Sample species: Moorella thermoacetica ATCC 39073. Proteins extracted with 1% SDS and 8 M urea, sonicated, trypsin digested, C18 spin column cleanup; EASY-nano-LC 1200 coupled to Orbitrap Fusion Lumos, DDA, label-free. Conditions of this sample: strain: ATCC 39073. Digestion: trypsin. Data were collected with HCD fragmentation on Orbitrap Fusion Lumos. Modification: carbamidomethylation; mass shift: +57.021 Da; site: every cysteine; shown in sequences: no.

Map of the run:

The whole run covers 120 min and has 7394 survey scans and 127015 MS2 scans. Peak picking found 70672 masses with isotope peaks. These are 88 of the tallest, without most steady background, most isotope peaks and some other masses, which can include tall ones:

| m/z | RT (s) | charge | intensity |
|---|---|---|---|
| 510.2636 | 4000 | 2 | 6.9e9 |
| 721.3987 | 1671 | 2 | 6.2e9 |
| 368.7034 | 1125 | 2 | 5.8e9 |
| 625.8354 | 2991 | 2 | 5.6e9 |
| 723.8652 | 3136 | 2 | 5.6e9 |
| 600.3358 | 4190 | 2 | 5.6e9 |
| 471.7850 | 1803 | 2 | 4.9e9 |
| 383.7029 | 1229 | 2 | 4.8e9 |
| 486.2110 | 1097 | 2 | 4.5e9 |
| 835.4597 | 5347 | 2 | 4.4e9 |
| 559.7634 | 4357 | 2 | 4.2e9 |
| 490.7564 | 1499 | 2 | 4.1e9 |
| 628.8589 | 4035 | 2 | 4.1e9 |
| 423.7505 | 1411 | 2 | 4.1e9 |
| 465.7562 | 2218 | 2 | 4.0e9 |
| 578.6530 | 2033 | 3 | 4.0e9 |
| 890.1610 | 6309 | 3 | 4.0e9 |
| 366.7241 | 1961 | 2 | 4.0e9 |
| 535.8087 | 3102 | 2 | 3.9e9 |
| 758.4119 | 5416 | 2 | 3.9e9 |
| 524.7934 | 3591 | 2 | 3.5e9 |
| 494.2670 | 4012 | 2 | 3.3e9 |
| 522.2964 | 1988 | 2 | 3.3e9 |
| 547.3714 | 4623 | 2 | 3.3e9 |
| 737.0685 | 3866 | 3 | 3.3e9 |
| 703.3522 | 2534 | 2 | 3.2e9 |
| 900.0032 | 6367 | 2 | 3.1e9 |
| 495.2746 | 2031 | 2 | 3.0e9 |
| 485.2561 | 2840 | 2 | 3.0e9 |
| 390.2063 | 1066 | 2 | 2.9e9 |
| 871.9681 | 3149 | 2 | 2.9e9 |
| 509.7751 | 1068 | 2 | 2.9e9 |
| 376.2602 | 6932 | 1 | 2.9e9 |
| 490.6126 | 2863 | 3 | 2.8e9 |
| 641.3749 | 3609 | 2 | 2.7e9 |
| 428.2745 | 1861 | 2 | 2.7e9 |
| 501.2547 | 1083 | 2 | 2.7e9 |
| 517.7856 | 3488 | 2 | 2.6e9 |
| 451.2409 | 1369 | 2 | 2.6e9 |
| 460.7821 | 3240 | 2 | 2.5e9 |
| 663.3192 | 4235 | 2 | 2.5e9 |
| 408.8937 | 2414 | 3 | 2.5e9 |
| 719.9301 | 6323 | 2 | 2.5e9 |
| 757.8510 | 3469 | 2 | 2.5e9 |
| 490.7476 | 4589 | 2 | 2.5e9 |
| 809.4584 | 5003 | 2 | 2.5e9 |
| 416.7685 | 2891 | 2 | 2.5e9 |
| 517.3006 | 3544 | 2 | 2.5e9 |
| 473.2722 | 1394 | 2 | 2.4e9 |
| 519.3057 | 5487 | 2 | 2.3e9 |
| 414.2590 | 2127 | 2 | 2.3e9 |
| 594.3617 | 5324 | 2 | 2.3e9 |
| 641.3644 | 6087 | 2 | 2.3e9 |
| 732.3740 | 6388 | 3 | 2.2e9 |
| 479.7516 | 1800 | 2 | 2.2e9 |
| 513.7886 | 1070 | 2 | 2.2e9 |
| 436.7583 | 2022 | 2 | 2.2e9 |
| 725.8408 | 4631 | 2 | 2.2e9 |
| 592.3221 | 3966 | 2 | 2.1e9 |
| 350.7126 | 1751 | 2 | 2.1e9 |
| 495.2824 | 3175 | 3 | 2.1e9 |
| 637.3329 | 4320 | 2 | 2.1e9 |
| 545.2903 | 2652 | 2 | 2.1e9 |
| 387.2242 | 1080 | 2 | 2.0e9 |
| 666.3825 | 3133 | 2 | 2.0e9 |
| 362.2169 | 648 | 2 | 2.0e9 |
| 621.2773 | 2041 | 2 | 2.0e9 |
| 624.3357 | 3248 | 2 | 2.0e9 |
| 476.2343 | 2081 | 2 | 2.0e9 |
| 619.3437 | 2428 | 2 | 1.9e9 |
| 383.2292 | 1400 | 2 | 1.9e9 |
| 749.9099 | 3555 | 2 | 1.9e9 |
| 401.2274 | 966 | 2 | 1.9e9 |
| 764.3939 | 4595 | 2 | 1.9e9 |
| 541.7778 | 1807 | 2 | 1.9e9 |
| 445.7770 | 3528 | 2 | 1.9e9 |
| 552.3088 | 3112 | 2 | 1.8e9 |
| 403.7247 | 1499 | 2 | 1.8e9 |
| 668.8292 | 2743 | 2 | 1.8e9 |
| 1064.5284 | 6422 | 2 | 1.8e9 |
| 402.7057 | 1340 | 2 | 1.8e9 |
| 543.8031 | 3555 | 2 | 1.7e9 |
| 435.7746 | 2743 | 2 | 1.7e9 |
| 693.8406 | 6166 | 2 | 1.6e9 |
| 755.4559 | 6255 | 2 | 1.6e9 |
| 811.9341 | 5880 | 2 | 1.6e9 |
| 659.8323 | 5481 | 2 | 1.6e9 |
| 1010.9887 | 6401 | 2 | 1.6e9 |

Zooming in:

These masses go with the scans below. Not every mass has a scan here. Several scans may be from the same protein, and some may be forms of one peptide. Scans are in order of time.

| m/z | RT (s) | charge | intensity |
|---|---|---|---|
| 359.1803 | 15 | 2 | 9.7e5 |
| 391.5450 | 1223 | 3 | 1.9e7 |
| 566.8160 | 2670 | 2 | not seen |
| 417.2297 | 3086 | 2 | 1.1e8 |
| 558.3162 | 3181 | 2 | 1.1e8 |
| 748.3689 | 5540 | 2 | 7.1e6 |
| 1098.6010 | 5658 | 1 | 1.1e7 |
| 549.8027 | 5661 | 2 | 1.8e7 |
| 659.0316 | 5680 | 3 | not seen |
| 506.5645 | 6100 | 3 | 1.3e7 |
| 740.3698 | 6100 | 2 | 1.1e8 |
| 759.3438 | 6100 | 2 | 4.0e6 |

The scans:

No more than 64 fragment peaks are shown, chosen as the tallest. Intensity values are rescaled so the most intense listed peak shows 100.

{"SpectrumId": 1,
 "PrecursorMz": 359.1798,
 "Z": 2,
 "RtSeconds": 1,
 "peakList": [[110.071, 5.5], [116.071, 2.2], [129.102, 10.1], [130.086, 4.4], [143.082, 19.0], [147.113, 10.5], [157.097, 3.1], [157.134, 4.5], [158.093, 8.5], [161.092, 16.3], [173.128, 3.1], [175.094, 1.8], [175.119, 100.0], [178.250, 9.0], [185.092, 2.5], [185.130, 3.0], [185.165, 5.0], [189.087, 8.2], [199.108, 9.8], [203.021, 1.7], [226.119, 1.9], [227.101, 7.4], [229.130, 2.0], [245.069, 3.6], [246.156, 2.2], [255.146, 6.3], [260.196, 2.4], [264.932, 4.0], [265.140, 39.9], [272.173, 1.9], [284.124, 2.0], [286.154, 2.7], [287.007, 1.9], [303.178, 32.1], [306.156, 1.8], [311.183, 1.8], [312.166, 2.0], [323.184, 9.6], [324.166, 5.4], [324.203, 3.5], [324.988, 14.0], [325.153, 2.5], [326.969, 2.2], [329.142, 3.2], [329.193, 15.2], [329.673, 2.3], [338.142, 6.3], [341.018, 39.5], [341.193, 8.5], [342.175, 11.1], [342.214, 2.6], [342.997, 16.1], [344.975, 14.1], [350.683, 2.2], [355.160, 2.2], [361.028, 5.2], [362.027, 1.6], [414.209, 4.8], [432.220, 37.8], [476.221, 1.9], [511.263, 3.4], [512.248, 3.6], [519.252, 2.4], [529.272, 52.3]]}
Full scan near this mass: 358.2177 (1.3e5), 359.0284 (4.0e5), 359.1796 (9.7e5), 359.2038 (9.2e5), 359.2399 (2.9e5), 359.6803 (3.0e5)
Peak assignments: 175.119 [y1+], 246.156 [y2+], 303.178 [y3+], 432.220 [y4+], 529.272 [y5+], 265.140 [y5++], 189.087 [b2+], 158.093 [y1-NH3+], 229.130 [y2-NH3+], 286.154 [y3-NH3+], 414.209 [y4-H2O+], 511.263 [y5-H2O+], 512.248 [y5-NH3+], 161.092 [a2+], 199.108 [internal-TP], 227.101 [internal-PE], 284.124 [internal-PEG], 355.160 [internal-PEGA]
Call: STPEGAR, probability 98%

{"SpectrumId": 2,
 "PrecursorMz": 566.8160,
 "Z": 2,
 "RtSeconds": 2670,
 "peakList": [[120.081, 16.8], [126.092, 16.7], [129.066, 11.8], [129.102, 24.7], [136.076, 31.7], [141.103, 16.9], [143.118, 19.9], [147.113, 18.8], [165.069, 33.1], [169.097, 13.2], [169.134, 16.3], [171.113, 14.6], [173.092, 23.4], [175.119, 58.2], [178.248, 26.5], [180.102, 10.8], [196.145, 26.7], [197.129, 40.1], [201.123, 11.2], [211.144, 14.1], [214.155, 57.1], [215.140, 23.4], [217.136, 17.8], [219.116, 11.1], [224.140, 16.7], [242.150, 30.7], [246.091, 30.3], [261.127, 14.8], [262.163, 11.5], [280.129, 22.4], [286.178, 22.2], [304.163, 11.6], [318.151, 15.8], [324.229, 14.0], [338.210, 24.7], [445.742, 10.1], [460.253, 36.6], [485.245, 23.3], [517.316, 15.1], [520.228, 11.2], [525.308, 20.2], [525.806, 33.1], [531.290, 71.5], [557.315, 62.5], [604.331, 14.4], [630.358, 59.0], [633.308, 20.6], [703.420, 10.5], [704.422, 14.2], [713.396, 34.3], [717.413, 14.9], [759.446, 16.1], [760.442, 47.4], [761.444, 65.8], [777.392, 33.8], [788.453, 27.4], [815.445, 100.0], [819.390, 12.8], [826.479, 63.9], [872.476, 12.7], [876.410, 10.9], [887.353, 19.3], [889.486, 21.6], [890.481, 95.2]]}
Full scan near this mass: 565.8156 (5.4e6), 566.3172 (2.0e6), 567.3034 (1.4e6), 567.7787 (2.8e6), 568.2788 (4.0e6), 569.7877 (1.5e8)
Peak assignments: 175.119 [y1+], 304.163 [y2+], 460.253 [y4+], 531.290 [y5+], 630.358 [y6+], 777.392 [y7+], 890.481 [y8+], 445.742 [y8++], 242.150 [b2+], 713.396 [y7-CH4SO+], 826.479 [y8-CH4SO+], 872.476 [y8-H2O+], 224.140 [b2-H2O+], 338.210 [b3-NH3+], 485.245 [b4-NH3+], 214.155 [a2+], 557.315 [prec-H2O++], 318.151 [internal-M(+15.99)VA]
Call: QILM(+15.99)VAGVER selected as M+1, probability 99%

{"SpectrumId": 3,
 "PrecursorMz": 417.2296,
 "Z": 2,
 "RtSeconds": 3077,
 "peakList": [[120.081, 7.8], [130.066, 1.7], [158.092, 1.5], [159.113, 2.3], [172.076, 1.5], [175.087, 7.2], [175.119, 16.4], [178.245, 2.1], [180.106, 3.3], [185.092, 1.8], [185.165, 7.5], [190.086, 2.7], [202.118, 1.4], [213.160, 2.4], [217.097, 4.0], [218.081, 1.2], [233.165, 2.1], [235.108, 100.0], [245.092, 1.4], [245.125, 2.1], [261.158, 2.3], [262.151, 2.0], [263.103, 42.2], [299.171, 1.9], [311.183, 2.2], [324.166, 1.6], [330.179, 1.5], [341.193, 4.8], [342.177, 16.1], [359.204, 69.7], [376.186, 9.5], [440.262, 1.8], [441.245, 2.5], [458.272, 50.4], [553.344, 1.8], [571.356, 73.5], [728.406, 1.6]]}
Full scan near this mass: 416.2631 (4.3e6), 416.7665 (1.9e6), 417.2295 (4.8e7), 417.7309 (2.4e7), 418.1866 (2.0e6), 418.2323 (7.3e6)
Peak assignments: 175.119 [y1+], 262.151 [y2+], 359.204 [y3+], 458.272 [y4+], 571.356 [y5+], 263.103 [b2+], 376.186 [b3+], 158.092 [y1-NH3+], 245.125 [y2-NH3+], 341.193 [y3-H2O+], 342.177 [y3-NH3+], 440.262 [y4-H2O+], 441.245 [y4-NH3+], 553.344 [y5-H2O+], 245.092 [b2-H2O+], 235.108 [a2+], 185.092 [internal-PS], 185.165 [internal-LV-CO], 213.160 [internal-LV], 233.165 [internal-FL-CO], 261.158 [internal-FL], 120.081 [immonium F]
Call: DFLVPSR, probability 99%

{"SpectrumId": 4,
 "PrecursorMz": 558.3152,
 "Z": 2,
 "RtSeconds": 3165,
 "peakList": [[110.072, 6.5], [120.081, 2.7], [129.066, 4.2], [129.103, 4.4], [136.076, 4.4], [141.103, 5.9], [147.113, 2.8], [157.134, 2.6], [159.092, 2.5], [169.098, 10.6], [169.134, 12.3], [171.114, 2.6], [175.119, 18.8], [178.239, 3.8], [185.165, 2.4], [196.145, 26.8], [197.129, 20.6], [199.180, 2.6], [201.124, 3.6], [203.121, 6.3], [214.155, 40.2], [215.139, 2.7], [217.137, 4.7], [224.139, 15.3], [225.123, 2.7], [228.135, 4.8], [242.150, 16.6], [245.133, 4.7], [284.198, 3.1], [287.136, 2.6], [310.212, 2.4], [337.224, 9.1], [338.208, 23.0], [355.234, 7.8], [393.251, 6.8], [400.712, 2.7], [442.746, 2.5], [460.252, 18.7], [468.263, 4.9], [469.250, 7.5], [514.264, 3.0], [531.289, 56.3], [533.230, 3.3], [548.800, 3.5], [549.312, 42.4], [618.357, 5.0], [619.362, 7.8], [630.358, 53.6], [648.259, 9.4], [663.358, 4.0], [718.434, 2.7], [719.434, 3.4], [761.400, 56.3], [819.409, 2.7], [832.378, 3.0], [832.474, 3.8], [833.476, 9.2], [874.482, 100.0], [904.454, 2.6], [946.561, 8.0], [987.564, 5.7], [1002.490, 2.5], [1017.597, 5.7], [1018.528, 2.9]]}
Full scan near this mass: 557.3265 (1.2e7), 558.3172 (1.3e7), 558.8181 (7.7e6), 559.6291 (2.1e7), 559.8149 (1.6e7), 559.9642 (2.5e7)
Peak assignments: 175.119 [y1+], 460.252 [y4+], 531.289 [y5+], 630.358 [y6+], 761.400 [y7+], 874.482 [y8+], 987.564 [y9+], 242.150 [b2+], 355.234 [b3+], 287.136 [y2-NH3+], 514.264 [y5-NH3+], 224.139 [b2-H2O+], 225.123 [b2-NH3+], 337.224 [b3-H2O+], 338.208 [b3-NH3+], 468.263 [b4-H2O+], 469.250 [b4-NH3+], 214.155 [a2+], 549.312 [prec-H2O++], 129.066 [internal-AG], 171.114 [internal-VA], 217.137 [internal-LM-CO], 228.135 [internal-VAG], 245.133 [internal-LM]
Call: QILMVAGVER, probability 99%

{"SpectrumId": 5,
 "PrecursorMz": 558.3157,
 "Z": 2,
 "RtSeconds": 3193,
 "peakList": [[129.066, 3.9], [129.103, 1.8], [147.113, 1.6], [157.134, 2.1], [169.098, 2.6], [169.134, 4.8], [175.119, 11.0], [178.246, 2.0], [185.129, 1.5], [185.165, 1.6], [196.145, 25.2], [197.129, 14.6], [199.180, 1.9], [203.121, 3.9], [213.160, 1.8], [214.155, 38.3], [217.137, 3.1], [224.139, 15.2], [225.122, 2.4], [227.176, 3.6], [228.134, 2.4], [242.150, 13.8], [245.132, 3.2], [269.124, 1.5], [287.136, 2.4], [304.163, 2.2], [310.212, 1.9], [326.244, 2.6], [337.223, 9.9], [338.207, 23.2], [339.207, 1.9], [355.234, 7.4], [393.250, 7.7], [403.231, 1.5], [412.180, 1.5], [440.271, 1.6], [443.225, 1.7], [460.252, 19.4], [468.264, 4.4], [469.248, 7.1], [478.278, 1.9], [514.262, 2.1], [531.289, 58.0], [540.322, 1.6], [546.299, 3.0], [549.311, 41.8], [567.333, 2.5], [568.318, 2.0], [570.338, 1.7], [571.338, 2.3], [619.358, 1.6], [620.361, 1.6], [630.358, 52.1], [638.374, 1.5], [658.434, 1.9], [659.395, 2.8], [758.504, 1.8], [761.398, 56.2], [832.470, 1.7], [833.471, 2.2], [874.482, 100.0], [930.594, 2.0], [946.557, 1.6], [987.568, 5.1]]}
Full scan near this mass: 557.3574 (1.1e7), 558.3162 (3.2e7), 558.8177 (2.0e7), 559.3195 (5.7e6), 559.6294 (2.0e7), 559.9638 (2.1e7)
Same precursor as scan 4 and at about the same time. The peaks in common include that scan's b3+, y1+, y4+, y5+, y6+, y7+, y8+ and y9+.
Peak assignments: 175.119 [y1+], 304.163 [y2+], 403.231 [y3+], 460.252 [y4+], 531.289 [y5+], 630.358 [y6+], 761.398 [y7+], 874.482 [y8+], 987.568 [y9+], 242.150 [b2+], 355.234 [b3+], 287.136 [y2-NH3+], 443.225 [y4-NH3+], 514.262 [y5-NH3+], 224.139 [b2-H2O+], 225.122 [b2-NH3+], 337.223 [b3-H2O+], 338.207 [b3-NH3+], 468.264 [b4-H2O+], 469.248 [b4-NH3+], 567.333 [b5-H2O+], 568.318 [b5-NH3+], 638.374 [b6-H2O+], 214.155 [a2+], 549.311 [prec-H2O++], 129.066 [internal-AG], 199.180 [internal-IL-CO], 217.137 [internal-LM-CO], 227.176 [internal-IL], 228.134 [internal-VAG], 245.132 [internal-LM]
Call: QILMVAGVER, probability 99%

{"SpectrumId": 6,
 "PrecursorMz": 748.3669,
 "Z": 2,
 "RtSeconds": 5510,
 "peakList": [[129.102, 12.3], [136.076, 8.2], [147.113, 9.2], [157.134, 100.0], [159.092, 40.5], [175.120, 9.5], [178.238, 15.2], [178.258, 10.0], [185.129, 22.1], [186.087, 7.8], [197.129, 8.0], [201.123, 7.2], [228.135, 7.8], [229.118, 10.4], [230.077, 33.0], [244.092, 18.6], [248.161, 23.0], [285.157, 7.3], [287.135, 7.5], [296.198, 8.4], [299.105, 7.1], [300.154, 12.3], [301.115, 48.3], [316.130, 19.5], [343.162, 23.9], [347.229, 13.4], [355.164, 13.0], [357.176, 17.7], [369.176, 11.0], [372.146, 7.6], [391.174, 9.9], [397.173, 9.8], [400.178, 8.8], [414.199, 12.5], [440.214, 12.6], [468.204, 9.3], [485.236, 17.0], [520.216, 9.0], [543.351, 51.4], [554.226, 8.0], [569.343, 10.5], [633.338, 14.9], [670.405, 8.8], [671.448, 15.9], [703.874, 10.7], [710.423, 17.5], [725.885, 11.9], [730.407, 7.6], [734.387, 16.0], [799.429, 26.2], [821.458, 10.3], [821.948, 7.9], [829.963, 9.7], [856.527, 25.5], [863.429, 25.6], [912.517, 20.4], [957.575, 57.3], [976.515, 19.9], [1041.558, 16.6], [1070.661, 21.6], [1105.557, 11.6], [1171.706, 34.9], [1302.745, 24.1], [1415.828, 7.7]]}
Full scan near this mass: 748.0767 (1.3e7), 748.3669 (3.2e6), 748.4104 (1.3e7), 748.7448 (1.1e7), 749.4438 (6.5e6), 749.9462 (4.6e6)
Peak assignments: 175.120 [y1+], 633.338 [y5+], 734.387 [y6+], 863.429 [y7+], 976.515 [y8+], 1105.557 [y9+], 391.174 [b3+], 520.216 [b4+], 569.343 [y5-CH4SO+], 799.429 [y7-CH4SO+], 912.517 [y8-CH4SO+], 1041.558 [y9-CH4SO+], 159.092 [immonium W]
Call: GFWEIETPM(+15.99)LTR, probability 90%
Further peaks fit a co-eluting peptide: AIDNAVQDLMTITGQKPVVTK (3+), giving 147.113 [y1+], 185.129 [b2+], 248.161 [y2+], 300.154 [b3+], 347.229 [y3+], 414.199 [b4+], 485.236 [b5+], 543.351 [y5+], 671.448 [y6+], 856.527 [y8+], 957.575 [y9+], 1070.661 [y10+], 1171.706 [y11+], 1302.745 [y12+], 1415.828 [y13+]

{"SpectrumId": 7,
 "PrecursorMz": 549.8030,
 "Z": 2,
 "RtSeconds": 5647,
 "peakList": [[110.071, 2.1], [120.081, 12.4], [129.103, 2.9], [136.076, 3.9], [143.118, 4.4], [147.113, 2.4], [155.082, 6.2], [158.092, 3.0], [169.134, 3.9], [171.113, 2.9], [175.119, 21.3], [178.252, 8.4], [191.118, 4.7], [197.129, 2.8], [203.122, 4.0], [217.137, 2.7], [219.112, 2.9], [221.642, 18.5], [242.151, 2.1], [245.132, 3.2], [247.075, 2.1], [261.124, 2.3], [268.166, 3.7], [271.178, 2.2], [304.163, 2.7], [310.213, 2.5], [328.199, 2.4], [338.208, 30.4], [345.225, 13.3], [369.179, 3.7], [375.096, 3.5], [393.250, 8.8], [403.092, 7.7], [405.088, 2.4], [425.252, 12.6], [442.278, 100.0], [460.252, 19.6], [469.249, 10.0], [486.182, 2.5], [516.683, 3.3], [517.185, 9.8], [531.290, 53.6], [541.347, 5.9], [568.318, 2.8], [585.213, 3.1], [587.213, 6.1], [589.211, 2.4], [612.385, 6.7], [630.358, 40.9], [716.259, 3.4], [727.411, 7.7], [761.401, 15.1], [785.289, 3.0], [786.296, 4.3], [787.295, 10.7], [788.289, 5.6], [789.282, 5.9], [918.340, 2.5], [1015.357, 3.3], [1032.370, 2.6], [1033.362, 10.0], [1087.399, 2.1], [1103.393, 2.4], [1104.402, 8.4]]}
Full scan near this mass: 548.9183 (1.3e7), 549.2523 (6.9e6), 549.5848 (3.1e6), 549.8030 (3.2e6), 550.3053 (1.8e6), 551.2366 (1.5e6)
Against scan 4, the neutral mass is about 17.02 Da lighter. Recurring here: scan 4's y1+, y4+, y5+, y6+ and y7+. Shifted by that mass: that scan's b3+ to 338.208.
Peak assignments: 175.119 [y1+], 304.163 [y2+], 460.252 [y4+], 531.290 [y5+], 630.358 [y6+], 761.401 [y7+], 338.208 [b3+], 469.249 [b4+], 568.318 [b5+], 158.092 [y1-NH3+], 197.129 [a2+], 310.213 [a3+]
Call: (-17.03)-QILMVAGVER, probability 99%

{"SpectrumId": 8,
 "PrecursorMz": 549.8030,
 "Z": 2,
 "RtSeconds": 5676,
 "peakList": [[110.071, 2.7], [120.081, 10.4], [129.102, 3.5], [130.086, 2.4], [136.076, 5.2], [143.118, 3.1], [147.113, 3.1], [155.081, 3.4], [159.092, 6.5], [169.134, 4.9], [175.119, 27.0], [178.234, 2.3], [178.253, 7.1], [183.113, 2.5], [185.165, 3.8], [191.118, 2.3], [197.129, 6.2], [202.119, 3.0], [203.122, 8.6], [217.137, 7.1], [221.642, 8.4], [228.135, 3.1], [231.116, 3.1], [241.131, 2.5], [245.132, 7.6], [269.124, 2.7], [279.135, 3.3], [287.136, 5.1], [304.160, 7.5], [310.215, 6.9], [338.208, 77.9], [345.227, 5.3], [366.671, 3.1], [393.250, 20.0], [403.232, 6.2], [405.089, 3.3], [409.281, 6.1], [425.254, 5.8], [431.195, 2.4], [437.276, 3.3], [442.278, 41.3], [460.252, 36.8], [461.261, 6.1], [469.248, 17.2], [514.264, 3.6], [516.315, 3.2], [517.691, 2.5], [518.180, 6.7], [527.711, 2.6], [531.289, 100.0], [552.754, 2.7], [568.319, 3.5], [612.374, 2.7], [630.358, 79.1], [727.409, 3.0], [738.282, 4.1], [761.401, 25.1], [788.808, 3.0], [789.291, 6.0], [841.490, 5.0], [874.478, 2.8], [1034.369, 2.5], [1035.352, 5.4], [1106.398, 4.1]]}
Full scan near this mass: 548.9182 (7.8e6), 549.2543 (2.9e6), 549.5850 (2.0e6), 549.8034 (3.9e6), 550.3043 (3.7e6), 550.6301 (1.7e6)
The same precursor as scan 7 and at about the same time. The peaks in common include scan 7's b4+, b5+, y1+, y2+, y4+, y5+, y6+ and y7+.
Peak assignments: 175.119 [y1+], 304.160 [y2+], 403.232 [y3+], 460.252 [y4+], 531.289 [y5+], 630.358 [y6+], 761.401 [y7+], 874.478 [y8+], 338.208 [b3+], 469.248 [b4+], 568.319 [b5+], 287.136 [y2-NH3+], 514.264 [y5-NH3+], 197.129 [a2+], 310.215 [a3+], 203.122 [internal-MV-CO], 217.137 [internal-LM-CO], 228.135 [internal-VAG], 231.116 [internal-MV], 245.132 [internal-LM]
Call: (-17.03)-QILMVAGVER, probability 99%

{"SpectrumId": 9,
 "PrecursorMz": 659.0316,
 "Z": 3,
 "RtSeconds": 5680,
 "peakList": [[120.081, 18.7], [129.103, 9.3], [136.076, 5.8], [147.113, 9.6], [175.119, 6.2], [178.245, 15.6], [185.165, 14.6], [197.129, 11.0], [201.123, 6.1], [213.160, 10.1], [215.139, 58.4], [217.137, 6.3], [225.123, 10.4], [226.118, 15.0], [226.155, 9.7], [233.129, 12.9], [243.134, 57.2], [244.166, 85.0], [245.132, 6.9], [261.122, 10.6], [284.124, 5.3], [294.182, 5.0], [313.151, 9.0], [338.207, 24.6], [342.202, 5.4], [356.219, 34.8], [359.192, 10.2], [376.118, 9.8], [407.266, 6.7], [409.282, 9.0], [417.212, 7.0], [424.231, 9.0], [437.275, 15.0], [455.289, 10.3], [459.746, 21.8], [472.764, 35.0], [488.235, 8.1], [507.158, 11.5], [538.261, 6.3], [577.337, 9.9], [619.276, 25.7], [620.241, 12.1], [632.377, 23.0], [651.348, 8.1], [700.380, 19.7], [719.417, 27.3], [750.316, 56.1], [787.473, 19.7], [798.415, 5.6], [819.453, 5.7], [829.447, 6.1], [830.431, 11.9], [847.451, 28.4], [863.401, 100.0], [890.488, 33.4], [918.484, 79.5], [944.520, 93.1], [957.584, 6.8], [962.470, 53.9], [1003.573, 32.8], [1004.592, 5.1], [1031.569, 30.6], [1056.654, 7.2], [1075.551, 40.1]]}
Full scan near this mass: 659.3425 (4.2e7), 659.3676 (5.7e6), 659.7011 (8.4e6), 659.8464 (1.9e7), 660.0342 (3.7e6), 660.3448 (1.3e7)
Peak assignments: 147.113 [y1+], 294.182 [y2+], 407.266 [y3+], 632.377 [y5+], 719.417 [y6+], 944.520 [y8+], 472.764 [y8++], 700.380 [b6+], 847.451 [b7+], 424.231 [b7++], 918.484 [b8+], 459.746 [b8++], 1031.569 [b9+], 129.103 [y1-H2O+], 175.119 [b3-H2O++], 819.453 [a7+], 890.488 [a8+], 1003.573 [a9+], 284.124 [internal-PGE], 313.151 [internal-PQS], 538.261 [internal-PQSPQ], 651.348 [internal-PQSPQL], 120.081 [immonium F]
Call: LRPGEFFALPQSPQLFK, probability 99%
Further peaks fit a co-eluting peptide: ELLVLMMEDPK (2+), giving 243.134 [b2+], 244.166 [y2+], 356.219 [b3+], 359.192 [y3+], 455.289 [b4+], 488.235 [y4+], 619.276 [y5+], 750.316 [y6+], 863.401 [y7+], 962.470 [y8+], 1075.551 [y9+]

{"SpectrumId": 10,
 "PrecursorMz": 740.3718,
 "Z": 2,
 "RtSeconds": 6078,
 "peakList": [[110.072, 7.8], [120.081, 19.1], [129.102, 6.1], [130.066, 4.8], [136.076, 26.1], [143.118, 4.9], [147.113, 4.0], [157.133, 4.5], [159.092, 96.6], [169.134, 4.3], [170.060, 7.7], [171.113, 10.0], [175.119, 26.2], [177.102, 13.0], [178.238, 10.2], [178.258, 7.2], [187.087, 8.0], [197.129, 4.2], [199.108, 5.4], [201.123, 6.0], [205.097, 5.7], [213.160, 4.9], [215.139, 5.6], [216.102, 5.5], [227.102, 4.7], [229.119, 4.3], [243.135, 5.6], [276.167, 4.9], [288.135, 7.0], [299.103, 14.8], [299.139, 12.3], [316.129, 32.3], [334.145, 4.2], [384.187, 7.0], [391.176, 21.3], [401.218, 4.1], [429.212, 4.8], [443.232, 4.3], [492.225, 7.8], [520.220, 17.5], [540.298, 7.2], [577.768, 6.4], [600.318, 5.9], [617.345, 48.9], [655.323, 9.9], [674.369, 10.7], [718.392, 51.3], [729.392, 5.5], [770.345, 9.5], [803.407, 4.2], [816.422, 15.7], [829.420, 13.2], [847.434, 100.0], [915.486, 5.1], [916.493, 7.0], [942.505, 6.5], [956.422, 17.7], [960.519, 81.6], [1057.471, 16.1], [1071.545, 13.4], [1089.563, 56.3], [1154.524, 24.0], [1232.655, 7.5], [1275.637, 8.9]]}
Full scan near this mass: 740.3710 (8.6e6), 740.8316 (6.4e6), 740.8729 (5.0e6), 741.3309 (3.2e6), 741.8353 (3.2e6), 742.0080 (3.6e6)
Against scan 6, this peptide measures about 15.99 Da lighter. Recurring here: that scan's b3+, b4+ and y1+. Moved by the same mass: scan 6's y5+ to 617.345, y6+ to 718.392, y7+ to 847.434, y8+ to 960.519, y9+ to 1089.563.
Peak assignments: 175.119 [y1+], 276.167 [y2+], 617.345 [y5+], 718.392 [y6+], 847.434 [y7+], 960.519 [y8+], 1089.563 [y9+], 1275.637 [y10+], 205.097 [b2+], 391.176 [b3+], 520.220 [b4+], 600.318 [y5-NH3+], 829.420 [y7-H2O+], 942.505 [y8-H2O+], 1071.545 [y9-H2O+], 187.087 [b2-H2O+], 177.102 [a2+], 492.225 [a4+], 171.113 [internal-TP-CO], 197.129 [internal-LT-H2O], 199.108 [internal-TP], 215.139 [internal-LT], 243.135 [internal-EI], 288.135 [internal-WE-CO], 316.129 [internal-WE], 429.212 [internal-WEI], 443.232 [internal-TPML], 120.081 [immonium F], 159.092 [immonium W]
Call: GFWEIETPMLTR, probability 99%
Further peaks fit a co-eluting peptide: YYPTWDDAFFR (2+), giving 655.323 [y5+], 770.345 [y6+], 956.422 [y7+], 1057.471 [y8+], 1154.524 [y9+]

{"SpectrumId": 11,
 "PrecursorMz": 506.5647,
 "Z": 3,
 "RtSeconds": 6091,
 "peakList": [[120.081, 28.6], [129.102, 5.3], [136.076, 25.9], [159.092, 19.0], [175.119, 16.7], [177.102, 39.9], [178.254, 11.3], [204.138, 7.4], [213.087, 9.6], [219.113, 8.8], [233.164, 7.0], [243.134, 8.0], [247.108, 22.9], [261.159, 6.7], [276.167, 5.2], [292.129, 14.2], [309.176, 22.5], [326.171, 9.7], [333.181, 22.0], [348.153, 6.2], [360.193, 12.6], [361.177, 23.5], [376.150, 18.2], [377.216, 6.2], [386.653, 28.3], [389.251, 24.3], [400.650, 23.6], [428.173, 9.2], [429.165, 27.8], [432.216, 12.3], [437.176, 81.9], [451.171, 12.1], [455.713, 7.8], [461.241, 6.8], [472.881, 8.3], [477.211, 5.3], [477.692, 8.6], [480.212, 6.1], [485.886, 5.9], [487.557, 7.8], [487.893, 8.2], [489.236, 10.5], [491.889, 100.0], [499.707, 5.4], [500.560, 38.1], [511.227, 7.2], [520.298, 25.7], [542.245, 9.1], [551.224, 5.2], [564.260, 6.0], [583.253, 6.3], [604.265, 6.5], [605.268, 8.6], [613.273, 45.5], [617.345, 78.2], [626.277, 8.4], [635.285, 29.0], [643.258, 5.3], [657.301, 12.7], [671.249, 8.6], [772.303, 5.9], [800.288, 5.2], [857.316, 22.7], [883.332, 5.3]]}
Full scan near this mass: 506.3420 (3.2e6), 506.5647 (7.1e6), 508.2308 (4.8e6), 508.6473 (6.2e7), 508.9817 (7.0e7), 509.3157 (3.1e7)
Relative to scan 10, this peptide measures about 37.94 Da heavier. The peaks in common include scan 10's y1+, y2+ and y5+.
Peak assignments: 175.119 [y1+], 276.167 [y2+], 389.251 [y3+], 520.298 [y4+], 617.345 [y5+], 309.176 [y5++], 564.260 [y9++], 657.301 [y10++], 487.557 [y11+++], 671.249 [b5+], 800.288 [b6+], 883.332 [b7-H2O+], 177.102 [a2+], 643.258 [a5+], 772.303 [a6+], 500.560 [prec-H2O+++], 120.081 [immonium F], 159.092 [immonium W], 487.893 [y11+++ isotope]
Call: GFWEIETPMLTR and a calcium ion in place of two protons (+37.947 Da), position not fixed by the fragments, probability 90%

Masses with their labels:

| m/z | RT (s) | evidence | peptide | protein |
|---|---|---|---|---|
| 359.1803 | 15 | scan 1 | STPEGAR | aspS |
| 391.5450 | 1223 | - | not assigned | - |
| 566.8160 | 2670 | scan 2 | QILM(+15.99)VAGVER selected as M+1 | aspS |
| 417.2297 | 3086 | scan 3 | DFLVPSR | aspS |
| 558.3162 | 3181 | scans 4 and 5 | QILMVAGVER | aspS |
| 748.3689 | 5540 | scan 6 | GFWEIETPM(+15.99)LTR | aspS |
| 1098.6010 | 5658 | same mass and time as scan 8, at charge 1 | (-17.03)-QILMVAGVER | aspS |
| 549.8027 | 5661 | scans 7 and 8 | (-17.03)-QILMVAGVER | aspS |
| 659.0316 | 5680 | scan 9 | LRPGEFFALPQSPQLFK | aspS |
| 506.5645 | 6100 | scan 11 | GFWEIETPMLTR + a calcium ion in place of two protons (+37.947 Da) (site open) | aspS |
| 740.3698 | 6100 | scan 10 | GFWEIETPMLTR | aspS |
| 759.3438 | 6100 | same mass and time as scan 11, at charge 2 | GFWEIETPMLTR + a calcium ion in place of two protons (+37.947 Da) (site open) | aspS |

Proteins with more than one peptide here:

- Scans 1, 2, 3, 4, 5, 6, 7, 8, 9, 10 and 11: 5 peptides of Aspartate--tRNA(Asp/Asn) ligase (aspS, Q2RHW1). These scans cover residues 168-220 of its 600 residues.